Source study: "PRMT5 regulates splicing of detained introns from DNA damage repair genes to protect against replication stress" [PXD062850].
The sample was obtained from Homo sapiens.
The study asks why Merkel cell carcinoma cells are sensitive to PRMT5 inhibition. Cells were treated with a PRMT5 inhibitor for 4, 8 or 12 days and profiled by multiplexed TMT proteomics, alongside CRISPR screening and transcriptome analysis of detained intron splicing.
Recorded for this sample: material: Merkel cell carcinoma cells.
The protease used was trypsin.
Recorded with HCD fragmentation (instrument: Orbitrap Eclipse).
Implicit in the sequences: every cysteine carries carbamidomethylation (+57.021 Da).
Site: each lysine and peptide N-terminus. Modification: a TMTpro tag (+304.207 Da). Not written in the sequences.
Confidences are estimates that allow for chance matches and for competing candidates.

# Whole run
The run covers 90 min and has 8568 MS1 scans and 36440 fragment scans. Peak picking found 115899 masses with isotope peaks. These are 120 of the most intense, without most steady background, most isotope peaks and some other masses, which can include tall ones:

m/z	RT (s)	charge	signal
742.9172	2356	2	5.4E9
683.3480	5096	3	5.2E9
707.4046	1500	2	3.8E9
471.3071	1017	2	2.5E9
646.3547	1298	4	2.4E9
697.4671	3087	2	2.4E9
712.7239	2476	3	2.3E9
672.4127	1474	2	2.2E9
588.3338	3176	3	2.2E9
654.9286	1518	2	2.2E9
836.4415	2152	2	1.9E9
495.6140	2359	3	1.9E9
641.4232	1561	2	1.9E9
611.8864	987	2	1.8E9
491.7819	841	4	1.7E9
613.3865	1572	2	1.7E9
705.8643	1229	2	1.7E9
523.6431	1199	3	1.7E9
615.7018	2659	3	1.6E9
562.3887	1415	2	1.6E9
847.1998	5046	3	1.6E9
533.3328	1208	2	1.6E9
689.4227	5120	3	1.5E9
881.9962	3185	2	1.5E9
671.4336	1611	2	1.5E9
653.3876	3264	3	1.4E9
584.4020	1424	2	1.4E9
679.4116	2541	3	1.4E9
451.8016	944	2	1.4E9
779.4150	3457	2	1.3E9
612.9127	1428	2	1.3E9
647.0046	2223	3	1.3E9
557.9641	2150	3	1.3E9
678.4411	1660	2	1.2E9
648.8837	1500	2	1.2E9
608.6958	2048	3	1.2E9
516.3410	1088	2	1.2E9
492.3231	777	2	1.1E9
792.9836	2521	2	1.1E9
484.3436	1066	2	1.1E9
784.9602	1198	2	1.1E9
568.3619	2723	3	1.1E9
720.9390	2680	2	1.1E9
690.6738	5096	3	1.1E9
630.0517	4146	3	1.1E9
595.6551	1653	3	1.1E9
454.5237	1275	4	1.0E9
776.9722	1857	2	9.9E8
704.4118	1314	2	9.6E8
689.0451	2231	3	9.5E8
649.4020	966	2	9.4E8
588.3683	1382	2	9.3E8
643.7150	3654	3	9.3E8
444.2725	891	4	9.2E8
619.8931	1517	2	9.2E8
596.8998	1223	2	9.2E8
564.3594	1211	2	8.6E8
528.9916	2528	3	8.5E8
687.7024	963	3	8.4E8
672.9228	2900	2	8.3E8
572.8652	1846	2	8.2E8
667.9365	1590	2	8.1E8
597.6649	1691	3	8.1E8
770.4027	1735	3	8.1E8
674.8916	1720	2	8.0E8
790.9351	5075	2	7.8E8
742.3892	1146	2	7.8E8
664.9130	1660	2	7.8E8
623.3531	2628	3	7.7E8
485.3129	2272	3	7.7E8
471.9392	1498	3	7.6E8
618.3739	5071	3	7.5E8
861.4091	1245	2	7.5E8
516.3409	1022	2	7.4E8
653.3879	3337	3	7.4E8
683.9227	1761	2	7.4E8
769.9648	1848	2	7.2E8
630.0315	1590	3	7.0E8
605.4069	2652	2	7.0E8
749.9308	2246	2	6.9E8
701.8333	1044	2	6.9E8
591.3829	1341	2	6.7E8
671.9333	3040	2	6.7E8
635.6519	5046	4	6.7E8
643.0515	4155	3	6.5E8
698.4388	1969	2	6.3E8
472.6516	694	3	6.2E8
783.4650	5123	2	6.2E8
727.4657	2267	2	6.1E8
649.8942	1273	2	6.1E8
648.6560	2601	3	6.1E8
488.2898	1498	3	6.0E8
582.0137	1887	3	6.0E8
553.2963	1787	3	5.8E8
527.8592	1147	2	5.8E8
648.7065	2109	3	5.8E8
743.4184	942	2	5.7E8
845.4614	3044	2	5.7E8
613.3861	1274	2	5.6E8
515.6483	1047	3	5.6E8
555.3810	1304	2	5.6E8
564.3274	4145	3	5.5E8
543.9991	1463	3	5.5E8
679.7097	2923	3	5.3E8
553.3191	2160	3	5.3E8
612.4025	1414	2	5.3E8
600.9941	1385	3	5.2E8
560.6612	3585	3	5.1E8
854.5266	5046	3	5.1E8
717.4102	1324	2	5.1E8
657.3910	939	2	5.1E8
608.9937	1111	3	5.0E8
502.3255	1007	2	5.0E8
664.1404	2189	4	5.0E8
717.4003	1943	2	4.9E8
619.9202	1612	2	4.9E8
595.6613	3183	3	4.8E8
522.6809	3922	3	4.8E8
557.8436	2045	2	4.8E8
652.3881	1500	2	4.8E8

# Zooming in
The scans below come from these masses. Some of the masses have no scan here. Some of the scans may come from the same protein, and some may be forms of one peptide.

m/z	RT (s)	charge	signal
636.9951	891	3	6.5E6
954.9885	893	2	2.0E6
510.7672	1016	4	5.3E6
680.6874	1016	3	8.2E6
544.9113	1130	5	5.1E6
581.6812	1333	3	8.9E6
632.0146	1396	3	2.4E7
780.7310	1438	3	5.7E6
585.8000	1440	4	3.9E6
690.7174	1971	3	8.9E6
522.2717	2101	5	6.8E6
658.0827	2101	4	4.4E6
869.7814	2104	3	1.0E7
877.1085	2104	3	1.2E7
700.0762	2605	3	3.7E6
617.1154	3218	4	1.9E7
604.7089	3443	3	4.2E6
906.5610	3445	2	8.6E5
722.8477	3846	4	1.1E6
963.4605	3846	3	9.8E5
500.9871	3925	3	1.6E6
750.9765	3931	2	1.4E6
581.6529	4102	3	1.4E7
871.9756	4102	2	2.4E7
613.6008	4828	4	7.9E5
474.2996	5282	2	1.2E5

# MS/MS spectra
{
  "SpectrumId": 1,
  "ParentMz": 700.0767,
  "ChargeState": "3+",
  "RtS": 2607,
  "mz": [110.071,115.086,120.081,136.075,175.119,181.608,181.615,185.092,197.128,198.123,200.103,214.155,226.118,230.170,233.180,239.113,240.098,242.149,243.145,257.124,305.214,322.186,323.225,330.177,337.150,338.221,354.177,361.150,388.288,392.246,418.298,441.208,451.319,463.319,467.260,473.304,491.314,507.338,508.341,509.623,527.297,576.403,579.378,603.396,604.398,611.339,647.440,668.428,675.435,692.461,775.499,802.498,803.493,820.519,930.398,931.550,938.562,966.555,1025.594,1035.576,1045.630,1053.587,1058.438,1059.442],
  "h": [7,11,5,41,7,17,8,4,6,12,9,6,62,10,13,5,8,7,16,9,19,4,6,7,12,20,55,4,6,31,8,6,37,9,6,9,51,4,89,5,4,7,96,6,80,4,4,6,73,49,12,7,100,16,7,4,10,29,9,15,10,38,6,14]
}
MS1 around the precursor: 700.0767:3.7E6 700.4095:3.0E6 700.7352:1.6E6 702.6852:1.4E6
Assignment: SVLAQYSPQQLAGK
Reliability: very strong, 99%
Fragment matches: y1 (451.319); y2 (508.341); y3 (579.378); y4 (692.461); y5 (820.519); y7 (1045.630); b1 (392.246); b2 (491.314); b3 (604.398); b4 (675.435); b5 (803.493); b6 (966.555); b7 (1053.587); y4-NH3^2 (338.221); y6-NH3 (931.550); b2-H2O (473.304); b7-H2O (1035.576); a2 (463.319); a3 (576.403); a4 (647.440); a5 (775.499); a6 (938.562); a7 (1025.594); internal SP (185.092); internal PQ-CO (198.123); internal AQ (200.103); internal QL-CO (214.155); internal PQ (226.118); internal QL (242.149); internal QQ (257.124); internal PQQ (354.177); internal SPQQ (441.208); internal PQQL (467.260); imm Y (136.075); cleaved tag (305.214)

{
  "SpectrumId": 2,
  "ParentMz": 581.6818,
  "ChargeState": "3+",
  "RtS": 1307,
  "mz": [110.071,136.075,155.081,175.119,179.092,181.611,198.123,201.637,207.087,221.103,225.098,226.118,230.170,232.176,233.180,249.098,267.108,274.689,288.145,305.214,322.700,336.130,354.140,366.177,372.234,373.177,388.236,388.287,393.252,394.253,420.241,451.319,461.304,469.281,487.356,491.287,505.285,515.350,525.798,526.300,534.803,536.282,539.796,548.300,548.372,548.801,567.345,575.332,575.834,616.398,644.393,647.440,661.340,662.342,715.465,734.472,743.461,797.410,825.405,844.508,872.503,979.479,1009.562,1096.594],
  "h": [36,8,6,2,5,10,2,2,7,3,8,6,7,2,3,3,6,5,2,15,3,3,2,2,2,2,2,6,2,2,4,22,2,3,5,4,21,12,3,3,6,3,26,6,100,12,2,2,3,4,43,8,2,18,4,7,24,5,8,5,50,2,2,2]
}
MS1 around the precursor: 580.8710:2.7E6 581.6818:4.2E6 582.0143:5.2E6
Assignment: PIEVEHSVPK
Reliability: very strong, 99%
Fragment matches: y1 (451.319); y2 (548.372); y2^2 (274.689); y3 (647.440); y4 (734.472); b2 (515.350); b3 (644.393); b4 (743.461); b5 (872.503); b6 (1009.562); b6^2 (505.285); b7 (1096.594); b7^2 (548.801); b7-H2O^2 (539.796); a2 (487.356); a3 (616.398); a4 (715.465); a5 (844.508); internal HS-H2O (207.087); internal HS (225.098); internal EH-H2O (249.098); internal EH (267.108); internal EHS-H2O (336.130); internal EHS (354.140); internal VEH (366.177); imm H (110.071); cleaved tag (305.214)

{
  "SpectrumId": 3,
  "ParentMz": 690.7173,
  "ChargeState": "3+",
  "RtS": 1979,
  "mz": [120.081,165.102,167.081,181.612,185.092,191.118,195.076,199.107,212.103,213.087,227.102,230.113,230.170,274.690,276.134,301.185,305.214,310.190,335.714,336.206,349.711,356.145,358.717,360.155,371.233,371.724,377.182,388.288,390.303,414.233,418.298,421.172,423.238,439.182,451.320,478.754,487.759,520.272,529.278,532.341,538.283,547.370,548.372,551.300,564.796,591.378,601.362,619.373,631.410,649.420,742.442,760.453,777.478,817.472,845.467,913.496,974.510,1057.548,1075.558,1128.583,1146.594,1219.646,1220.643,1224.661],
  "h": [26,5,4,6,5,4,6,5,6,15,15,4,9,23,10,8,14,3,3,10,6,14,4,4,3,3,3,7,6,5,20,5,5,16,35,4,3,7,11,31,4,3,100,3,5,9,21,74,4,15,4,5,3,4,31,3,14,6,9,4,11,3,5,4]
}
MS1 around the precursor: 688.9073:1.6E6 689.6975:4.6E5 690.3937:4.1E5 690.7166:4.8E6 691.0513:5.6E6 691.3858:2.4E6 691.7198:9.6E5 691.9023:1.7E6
Assignment: LNSPEETAFQTPK
Reliability: very strong, 99%
Fragment matches: y1 (451.320); y2 (548.372); y2^2 (274.690); y3 (649.420); y4 (777.478); b1 (418.298); b2 (532.341); b3 (619.373); b5 (845.467); b6 (974.510); b7 (1075.558); b8 (1146.594); y3-H2O (631.410); y4-NH3 (760.453); b3-H2O (601.362); b7-H2O (1057.548); b8-H2O (1128.583); a1 (390.303); a3 (591.378); a5 (817.472); internal SP-H2O (167.081); internal SP (185.092); internal TP (199.107); internal QT-H2O (212.103); internal PE (227.102); internal QT (230.113); internal FQ (276.134); internal PEE (356.145); internal FQT (377.182); imm F (120.081); cleaved tag (305.214)

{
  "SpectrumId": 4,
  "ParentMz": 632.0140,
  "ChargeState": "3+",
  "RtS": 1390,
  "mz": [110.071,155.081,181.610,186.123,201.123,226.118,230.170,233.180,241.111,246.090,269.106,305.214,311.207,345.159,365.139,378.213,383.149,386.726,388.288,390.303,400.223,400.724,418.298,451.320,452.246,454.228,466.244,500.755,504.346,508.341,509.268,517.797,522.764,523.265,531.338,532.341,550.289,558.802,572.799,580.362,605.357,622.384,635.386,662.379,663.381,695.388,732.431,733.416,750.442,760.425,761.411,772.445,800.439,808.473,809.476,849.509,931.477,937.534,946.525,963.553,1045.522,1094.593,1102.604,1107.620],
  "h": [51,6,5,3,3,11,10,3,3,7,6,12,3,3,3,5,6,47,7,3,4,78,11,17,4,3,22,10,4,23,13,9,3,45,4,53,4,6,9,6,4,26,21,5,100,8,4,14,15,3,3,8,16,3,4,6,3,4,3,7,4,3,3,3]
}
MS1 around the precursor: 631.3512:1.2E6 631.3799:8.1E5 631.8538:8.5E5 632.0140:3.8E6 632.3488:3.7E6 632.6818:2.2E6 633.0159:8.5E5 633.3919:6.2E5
Assignment: LNMHMNVQNGK
Reliability: very strong, 99%
Fragment matches: y1 (451.320); y2 (508.341); y3 (622.384); y4 (750.442); y5 (849.509); y6 (963.553); y7 (1094.593); b1 (418.298); b2 (532.341); b3 (663.381); b4 (800.439); b4^2 (400.724); b5 (931.477); b5^2 (466.244); b6 (1045.522); b6^2 (523.265); b7^2 (572.799); y3-NH3 (605.357); y4-H2O (732.431); y4-NH3 (733.416); y6-NH3 (946.525); a1 (390.303); a2 (504.346); a3 (635.386); a4 (772.445); internal MH-CO (241.111); internal NM (246.090); internal MH (269.106); internal MNV (345.159); internal NMH (383.149); imm H (110.071); cleaved tag (305.214)

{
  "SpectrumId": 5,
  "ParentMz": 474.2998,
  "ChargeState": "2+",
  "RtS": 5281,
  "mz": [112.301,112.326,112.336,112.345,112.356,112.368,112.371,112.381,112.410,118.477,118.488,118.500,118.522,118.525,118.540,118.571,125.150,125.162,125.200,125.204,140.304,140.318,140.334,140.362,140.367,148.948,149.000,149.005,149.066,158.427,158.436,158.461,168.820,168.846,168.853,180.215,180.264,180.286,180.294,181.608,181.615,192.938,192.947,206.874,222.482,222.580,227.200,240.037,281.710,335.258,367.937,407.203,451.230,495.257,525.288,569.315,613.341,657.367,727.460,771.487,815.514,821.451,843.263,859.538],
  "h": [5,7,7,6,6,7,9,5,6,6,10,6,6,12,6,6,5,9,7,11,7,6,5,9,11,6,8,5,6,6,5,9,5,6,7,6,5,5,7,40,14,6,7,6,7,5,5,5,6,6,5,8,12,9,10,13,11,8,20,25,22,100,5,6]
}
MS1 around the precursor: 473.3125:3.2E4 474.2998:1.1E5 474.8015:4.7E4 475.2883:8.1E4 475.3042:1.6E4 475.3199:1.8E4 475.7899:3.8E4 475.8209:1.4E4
Assignment: unassigned

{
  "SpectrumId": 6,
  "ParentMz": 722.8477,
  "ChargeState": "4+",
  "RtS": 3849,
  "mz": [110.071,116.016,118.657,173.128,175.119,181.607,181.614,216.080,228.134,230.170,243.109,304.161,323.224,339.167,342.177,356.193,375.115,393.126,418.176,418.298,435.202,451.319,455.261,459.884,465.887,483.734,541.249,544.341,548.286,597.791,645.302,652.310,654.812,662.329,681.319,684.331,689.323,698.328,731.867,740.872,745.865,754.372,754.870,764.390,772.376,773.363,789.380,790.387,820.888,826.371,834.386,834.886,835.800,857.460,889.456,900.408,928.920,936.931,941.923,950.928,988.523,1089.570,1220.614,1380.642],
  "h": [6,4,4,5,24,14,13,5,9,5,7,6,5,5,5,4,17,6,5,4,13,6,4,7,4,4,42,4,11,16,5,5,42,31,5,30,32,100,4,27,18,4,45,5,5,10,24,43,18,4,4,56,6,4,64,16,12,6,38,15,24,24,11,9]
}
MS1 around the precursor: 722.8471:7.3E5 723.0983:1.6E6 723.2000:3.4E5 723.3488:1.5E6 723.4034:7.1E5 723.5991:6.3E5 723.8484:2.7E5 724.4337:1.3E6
Assignment: CTDREDINSLCMTVVQNLMER
Reliability: very strong, 99%
Fragment matches: y1 (175.119); y2 (304.161); y3 (435.202); y4 (548.286); y5 (662.329); y6 (790.387); y7 (889.456); y8 (988.523); y9 (1089.570); y10 (1220.614); y11 (1380.642); b3 (681.319); b5^2 (483.734); b6^2 (541.249); b7^2 (597.791); b8^2 (654.812); b9^2 (698.328); b10^2 (754.870); b11^2 (834.886); b12^2 (900.408); b13^2 (950.928); y3-NH3 (418.176); y5-NH3 (645.302); y6-H2O (772.376); y6-NH3 (773.363); b9-H2O^2 (689.323); b10-H2O^2 (745.865); b11-NH3^2 (826.371); b13-H2O^2 (941.923); internal IN (228.134); internal QN (243.109); internal VQN (342.177); internal QNL (356.193); internal CMT-H2O (375.115); internal CMT (393.126); internal VQNL (455.261)

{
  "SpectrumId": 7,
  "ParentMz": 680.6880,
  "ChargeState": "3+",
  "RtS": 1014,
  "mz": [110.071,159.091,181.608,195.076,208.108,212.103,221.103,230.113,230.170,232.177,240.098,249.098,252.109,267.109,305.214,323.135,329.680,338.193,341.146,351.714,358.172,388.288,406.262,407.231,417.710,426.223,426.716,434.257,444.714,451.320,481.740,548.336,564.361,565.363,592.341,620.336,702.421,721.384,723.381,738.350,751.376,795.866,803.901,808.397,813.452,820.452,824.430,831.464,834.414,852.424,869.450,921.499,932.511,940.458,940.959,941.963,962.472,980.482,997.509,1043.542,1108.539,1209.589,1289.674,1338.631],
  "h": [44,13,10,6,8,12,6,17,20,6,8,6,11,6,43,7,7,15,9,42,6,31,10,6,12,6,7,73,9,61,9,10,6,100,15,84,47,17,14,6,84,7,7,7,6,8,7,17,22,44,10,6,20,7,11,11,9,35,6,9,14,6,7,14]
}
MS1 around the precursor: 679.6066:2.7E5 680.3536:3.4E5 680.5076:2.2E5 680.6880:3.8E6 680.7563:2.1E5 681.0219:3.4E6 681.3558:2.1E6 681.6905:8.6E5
Assignment: EWMTQQTEHNK
Reliability: very strong, 99%
Fragment matches: y1 (451.320); y2 (565.363); y3 (702.421); y3^2 (351.714); y4 (831.464); y5 (932.511); y8 (1289.674); y10^2 (803.901); b1 (434.257); b2 (620.336); b3 (751.376); b4 (852.424); b5 (980.482); b6 (1108.539); b7 (1209.589); b8 (1338.631); b9^2 (738.350); y2-NH3 (548.336); y4-H2O (813.452); y4-H2O^2 (407.231); y6-NH3 (1043.542); b4-H2O (834.414); b5-H2O (962.472); a1 (406.262); a2 (592.341); a3 (723.381); a4 (824.430); internal TQ-H2O (212.103); internal TQ (230.113); internal EH-H2O (249.098); internal HN (252.109); internal EH (267.109); internal TQQ (358.172); imm H (110.071); imm W (159.091); cleaved tag (305.214)

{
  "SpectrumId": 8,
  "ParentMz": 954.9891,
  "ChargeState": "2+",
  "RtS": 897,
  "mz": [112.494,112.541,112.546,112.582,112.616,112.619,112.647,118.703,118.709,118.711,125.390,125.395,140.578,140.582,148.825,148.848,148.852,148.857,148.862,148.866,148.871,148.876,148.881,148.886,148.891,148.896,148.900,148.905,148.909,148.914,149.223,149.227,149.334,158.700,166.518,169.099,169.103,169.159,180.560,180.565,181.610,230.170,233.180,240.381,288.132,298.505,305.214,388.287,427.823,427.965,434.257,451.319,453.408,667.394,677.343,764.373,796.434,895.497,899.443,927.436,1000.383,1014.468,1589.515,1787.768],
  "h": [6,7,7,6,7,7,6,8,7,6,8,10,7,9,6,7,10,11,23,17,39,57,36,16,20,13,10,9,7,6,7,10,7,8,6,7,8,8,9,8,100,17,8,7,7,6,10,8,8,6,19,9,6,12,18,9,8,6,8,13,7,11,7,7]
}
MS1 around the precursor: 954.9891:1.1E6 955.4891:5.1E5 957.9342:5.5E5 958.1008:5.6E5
Assignment: EQDSYSVESEK
Reliability: strong, 90%
Fragment matches: y1 (451.319); y3 (667.394); y4 (796.434); y5 (895.497); b1 (434.257); b3 (677.343); b4 (764.373); b5 (927.436); b6 (1014.468); a5 (899.443); cleaved tag (305.214)

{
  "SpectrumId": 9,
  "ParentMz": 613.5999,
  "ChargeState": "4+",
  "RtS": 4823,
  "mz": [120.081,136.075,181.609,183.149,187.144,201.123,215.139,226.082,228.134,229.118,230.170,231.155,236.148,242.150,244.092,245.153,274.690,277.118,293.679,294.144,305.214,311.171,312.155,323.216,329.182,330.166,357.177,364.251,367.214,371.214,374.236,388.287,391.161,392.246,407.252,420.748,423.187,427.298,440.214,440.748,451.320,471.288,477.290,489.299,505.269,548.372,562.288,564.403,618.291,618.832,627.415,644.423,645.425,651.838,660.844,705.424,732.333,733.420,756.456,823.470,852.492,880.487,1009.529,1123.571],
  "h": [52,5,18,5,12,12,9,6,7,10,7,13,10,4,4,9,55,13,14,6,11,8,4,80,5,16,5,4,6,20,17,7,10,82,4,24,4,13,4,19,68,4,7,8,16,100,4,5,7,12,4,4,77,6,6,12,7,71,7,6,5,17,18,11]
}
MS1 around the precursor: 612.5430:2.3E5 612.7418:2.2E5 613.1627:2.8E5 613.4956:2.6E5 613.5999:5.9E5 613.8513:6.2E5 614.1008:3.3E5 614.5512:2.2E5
Assignment: SPPFFENLTLDLQPPK
Reliability: very strong, 99%
Fragment matches: y1 (451.320); y2 (548.372); y2^2 (274.690); y3 (645.425); y3^2 (323.216); b1 (392.246); b2 (489.299); b4 (733.420); b5 (880.487); b6 (1009.529); b7 (1123.571); y3-H2O (627.415); y4-NH3 (756.456); b2-H2O (471.288); a1 (364.251); a4 (705.424); a5 (852.492); internal LT-CO (187.144); internal LD-CO (201.123); internal LT (215.139); internal EN-H2O (226.082); internal NL (228.134); internal LD (229.118); internal LQ (242.150); internal EN (244.092); internal FE (277.118); internal NLT-H2O (311.171); internal TLD-H2O (312.155); internal NLT (329.182); internal TLD (330.166); internal ENL (357.177); internal FEN (391.161); internal PPFFE (618.291); internal PPFFEN (732.333); imm F (120.081); cleaved tag (305.214)

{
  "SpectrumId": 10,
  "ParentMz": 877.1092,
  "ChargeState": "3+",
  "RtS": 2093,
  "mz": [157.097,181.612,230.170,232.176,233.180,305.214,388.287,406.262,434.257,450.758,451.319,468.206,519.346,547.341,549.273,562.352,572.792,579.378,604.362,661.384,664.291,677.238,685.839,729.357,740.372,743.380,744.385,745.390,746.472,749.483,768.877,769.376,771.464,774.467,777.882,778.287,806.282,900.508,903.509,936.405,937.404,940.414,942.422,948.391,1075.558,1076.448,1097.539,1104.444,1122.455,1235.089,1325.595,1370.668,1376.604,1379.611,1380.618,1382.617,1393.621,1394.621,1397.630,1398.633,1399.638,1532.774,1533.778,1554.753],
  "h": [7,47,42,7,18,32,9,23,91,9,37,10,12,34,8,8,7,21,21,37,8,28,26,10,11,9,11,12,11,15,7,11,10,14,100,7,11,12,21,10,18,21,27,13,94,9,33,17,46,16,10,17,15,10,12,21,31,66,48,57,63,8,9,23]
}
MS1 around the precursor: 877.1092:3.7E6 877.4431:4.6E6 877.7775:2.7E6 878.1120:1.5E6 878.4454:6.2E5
Assignment: ELGGLEGDPSPEEDEGIQK, carrying a sodium ion in place of a proton (+21.982 Da) at an undetermined site
Reliability: strong, 90%
Fragment matches: y1 (451.319); y2 (579.378); y4 (749.483); y5 (900.508); y5^2 (450.758); y7^2 (572.792); y9 (1370.668); y9^2 (685.839); y10^2 (729.357); y11 (1554.753); y11^2 (777.882); b1 (434.257); b2 (547.341); b3 (604.362); b4 (661.384); b5 (774.467); b6 (903.509); b8 (1075.558); y2-NH3 (562.352); y11-H2O^2 (768.877); y11-NH3^2 (769.376); a1 (406.262); a2 (519.346); a5 (746.472); cleaved tag (305.214)

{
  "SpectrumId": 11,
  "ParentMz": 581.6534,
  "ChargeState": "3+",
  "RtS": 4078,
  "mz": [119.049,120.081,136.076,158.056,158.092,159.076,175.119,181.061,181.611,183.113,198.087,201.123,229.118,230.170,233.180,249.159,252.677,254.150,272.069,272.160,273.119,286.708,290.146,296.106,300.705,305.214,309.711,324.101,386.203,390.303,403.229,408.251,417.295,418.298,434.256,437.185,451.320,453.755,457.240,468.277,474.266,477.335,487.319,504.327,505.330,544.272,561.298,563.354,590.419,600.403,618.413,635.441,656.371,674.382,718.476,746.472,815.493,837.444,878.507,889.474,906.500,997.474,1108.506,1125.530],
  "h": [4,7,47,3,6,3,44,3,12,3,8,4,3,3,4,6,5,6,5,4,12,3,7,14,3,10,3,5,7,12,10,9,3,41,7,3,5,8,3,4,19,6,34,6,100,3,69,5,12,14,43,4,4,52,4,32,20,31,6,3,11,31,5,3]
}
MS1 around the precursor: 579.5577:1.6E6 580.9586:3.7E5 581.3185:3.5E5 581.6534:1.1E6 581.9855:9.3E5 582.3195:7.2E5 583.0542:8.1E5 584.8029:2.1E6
Assignment: LSIQCYLSALDR
Reliability: very strong, 99%
Fragment matches: y1 (175.119); y2 (290.146); y3 (403.229); y4 (474.266); y5 (561.298); y6 (674.382); y7 (837.444); y8 (997.474); y9 (1125.530); b1 (418.298); b2 (505.330); b3 (618.413); b4 (746.472); b5 (906.500); y1-NH3 (158.092); y2-NH3 (273.119); y3-NH3 (386.203); y4-NH3 (457.240); y5-NH3 (544.272); y6-H2O (656.371); y9-NH3 (1108.506); b2-H2O (487.319); b3-H2O (600.403); b5-NH3 (889.474); a1 (390.303); a2 (477.335); a3 (590.419); a4 (718.476); a5 (878.507); internal SA (159.076); internal SI-H2O (183.113); internal SI (201.123); internal LD (229.118); internal LSA-H2O (254.150); internal LSA (272.160); internal CY-CO (296.106); internal CY (324.101); internal CYL (437.185); imm Y (136.076); cleaved tag (305.214)

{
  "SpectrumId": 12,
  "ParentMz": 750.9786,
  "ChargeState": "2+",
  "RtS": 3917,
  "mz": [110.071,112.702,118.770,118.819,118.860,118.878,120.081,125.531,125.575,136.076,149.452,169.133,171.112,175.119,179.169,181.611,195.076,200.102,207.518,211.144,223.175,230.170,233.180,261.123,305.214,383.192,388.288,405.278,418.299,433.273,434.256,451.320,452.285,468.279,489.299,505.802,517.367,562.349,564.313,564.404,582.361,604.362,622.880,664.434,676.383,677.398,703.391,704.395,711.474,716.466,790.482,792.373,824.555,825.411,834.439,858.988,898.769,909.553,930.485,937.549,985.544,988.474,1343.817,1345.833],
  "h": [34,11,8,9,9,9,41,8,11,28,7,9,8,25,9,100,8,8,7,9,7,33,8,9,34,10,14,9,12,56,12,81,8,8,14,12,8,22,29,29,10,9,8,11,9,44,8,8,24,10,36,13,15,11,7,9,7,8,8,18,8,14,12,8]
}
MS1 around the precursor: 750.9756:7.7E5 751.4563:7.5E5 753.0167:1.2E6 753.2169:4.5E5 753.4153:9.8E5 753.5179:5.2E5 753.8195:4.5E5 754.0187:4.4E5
Assignment: QMLLFLK
Reliability: very strong, 98%
Fragment matches: y1 (451.320); y2 (564.404); y3 (711.474); y4 (824.555); b1 (433.273); b2 (564.313); b3 (677.398); b4 (790.482); b5 (937.549); a1 (405.278); a5 (909.553); imm F (120.081); cleaved tag (305.214)

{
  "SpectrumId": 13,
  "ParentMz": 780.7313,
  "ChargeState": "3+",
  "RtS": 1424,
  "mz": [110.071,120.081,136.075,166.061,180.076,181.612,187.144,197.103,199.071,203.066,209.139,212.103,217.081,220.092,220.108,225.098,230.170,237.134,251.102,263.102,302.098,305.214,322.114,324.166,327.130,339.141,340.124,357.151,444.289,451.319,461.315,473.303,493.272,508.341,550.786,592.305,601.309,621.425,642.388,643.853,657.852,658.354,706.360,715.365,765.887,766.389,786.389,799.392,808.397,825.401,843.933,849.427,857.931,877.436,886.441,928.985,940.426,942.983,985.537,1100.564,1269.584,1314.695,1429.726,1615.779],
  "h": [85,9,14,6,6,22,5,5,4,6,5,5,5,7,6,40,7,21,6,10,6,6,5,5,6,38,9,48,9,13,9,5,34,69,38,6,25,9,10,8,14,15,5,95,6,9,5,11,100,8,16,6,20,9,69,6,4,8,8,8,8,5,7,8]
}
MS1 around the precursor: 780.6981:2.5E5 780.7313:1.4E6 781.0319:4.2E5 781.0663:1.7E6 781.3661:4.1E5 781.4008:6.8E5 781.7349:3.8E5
Assignment: RPTPNDDTLDEGVGLVHSN
Reliability: very strong, 99%
Fragment matches: y2 (220.092); y3 (357.151); b1 (461.315); b6 (985.537); b6^2 (493.272); b7 (1100.564); b7^2 (550.786); b8^2 (601.309); b9 (1314.695); b9^2 (657.852); b10 (1429.726); b10^2 (715.365); b12 (1615.779); b12^2 (808.397); b13^2 (857.931); b14^2 (886.441); b15^2 (942.983); y2-NH3 (203.066); y3-H2O (339.141); y3-NH3 (340.124); b3-NH3 (642.388); b8-H2O^2 (592.305); b10-H2O^2 (706.360); b12-H2O^2 (799.392); b14-H2O^2 (877.436); internal HS-CO (197.103); internal DT-H2O (199.071); internal VH-CO (209.139); internal PN (212.103); internal DT (217.081); internal HS (225.098); internal VH (237.134); internal DEG (302.098); internal VHS (324.166); internal PND (327.130); imm H (110.071); cleaved tag (305.214); b9^2 iso1 (658.354)

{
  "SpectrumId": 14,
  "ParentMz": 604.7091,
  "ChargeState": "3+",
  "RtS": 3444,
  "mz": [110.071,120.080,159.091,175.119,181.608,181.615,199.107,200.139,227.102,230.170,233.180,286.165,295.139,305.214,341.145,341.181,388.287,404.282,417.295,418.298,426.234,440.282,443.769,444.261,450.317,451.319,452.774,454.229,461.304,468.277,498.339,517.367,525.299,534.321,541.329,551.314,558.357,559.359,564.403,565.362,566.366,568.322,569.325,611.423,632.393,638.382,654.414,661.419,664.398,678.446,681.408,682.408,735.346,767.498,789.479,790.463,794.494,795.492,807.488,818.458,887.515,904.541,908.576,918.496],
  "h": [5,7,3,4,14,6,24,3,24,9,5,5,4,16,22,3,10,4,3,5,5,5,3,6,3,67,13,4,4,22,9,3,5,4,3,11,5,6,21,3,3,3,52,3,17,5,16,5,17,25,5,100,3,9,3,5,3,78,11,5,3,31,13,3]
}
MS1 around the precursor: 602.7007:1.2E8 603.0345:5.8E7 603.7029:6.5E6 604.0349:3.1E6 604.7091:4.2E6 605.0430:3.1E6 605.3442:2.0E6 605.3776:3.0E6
Assignment: YTIIIPENLK
Reliability: very strong, 99%
Fragment matches: y1 (451.319); y2 (564.403); y3 (678.446); y4 (807.488); y5 (904.541); y5^2 (452.774); b1 (468.277); b2 (569.325); b3 (682.408); b4 (795.492); b5 (908.576); y3-NH3 (661.419); y4-H2O (789.479); y4-NH3 (790.463); y5-NH3 (887.515); y5-H2O^2 (443.769); y5-NH3^2 (444.261); b2-H2O (551.314); b3-H2O (664.398); a1 (440.282); a2 (541.329); a3 (654.414); a4 (767.498); internal PE-CO (199.107); internal PE (227.102); internal PEN (341.145); internal IPEN (454.229); cleaved tag (305.214)

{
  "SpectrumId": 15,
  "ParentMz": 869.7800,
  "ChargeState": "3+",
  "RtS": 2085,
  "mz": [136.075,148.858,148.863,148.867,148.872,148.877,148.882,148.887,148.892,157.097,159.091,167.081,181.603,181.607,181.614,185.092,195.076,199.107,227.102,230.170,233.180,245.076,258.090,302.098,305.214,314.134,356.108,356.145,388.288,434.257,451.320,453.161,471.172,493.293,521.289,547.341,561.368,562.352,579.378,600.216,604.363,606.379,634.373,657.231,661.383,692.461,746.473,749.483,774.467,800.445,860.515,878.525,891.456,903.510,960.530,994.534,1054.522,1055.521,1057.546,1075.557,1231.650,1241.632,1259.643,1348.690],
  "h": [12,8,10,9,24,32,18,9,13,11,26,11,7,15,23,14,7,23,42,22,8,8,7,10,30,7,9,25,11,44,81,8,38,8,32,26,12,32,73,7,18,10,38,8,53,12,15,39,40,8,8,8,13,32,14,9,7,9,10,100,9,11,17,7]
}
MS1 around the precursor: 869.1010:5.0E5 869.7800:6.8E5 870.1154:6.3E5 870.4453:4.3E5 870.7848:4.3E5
Compared with scan 10, the neutral mass is about 21.99 Da lighter. Recurring here: that scan's b3, b4, b5, b6, b8, y1, y2 and y4. Shifted by that mass: that scan's y5 to 878.525, y9 to 1348.690.
Assignment: ELGGLEGDPSPEEDEGIQK
Reliability: very strong, 99%
Fragment matches: y1 (451.320); y2 (579.378); y3 (692.461); y4 (749.483); y5 (878.525); y9 (1348.690); b1 (434.257); b2 (547.341); b3 (604.363); b4 (661.383); b5 (774.467); b6 (903.510); b7 (960.530); b8 (1075.557); b10 (1259.643); y2-H2O (561.368); y2-NH3 (562.352); y5-H2O (860.515); b8-H2O (1057.546); b10-H2O (1241.632); a5 (746.473); a10 (1231.650); internal PS-CO (157.097); internal PS-H2O (167.081); internal PS (185.092); internal PE-CO (199.107); internal PE (227.102); internal ED (245.076); internal EGD (302.098); internal SPE (314.134); internal PEE (356.145); internal PEED (471.172); internal PEEDE (600.216); internal PEEDEG (657.231); cleaved tag (305.214)

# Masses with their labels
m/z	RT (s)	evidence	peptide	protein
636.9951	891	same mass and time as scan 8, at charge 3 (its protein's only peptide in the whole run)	EQDSYSVESEK	KAT6A (rests on one peptide)
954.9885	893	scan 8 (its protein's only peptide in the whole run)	EQDSYSVESEK	KAT6A (rests on one peptide)
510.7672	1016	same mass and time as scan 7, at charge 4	EWMTQQTEHNK	SUPV3L1
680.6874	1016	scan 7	EWMTQQTEHNK	SUPV3L1
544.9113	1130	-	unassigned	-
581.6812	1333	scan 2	PIEVEHSVPK	IGF2BP3
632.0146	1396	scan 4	LNMHMNVQNGK	APP
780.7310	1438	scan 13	RPTPNDDTLDEGVGLVHSN	HMGCS1
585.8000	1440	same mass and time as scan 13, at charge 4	RPTPNDDTLDEGVGLVHSN	HMGCS1
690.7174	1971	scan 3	LNSPEETAFQTPK	NDC1
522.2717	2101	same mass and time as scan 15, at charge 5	ELGGLEGDPSPEEDEGIQK	CNPY3
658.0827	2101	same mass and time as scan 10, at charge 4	ELGGLEGDPSPEEDEGIQK with a sodium ion in place of a proton (+21.982 Da) (unlocalised)	CNPY3
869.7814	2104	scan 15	ELGGLEGDPSPEEDEGIQK	CNPY3
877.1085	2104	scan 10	ELGGLEGDPSPEEDEGIQK + a sodium ion in place of a proton (+21.982 Da) (site open)	CNPY3
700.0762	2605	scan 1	SVLAQYSPQQLAGK	HMGCS1
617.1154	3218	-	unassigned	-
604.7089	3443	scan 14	YTIIIPENLK	ACO1
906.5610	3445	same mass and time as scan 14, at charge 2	YTIIIPENLK	ACO1
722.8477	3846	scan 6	CTDREDINSLCMTVVQNLMER	HMGCS1
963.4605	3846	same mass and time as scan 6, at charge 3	CTDREDINSLCMTVVQNLMER	HMGCS1
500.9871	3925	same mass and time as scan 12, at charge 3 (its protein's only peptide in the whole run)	QMLLFLK	MTERF3 (rests on one peptide)
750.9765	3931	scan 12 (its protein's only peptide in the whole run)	QMLLFLK	MTERF3 (rests on one peptide)
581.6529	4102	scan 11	LSIQCYLSALDR	HMGCS1
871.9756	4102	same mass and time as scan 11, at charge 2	LSIQCYLSALDR	HMGCS1
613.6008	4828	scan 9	SPPFFENLTLDLQPPK	ACO1
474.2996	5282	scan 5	unassigned	-

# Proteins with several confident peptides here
- Scans 1, 6, 11 and 13: 4 peptides of Hydroxymethylglutaryl-CoA synthase, cytoplasmic (HMGCS1, Q01581). These scans cover residues 59-79, 220-231, 355-368 and 469-487 of its 520 residues.
- Scans 9 and 14: 2 peptides of Cytoplasmic aconitate hydratase (ACO1, P21399). These scans cover residues 645-660 and 835-844 of its 889 residues.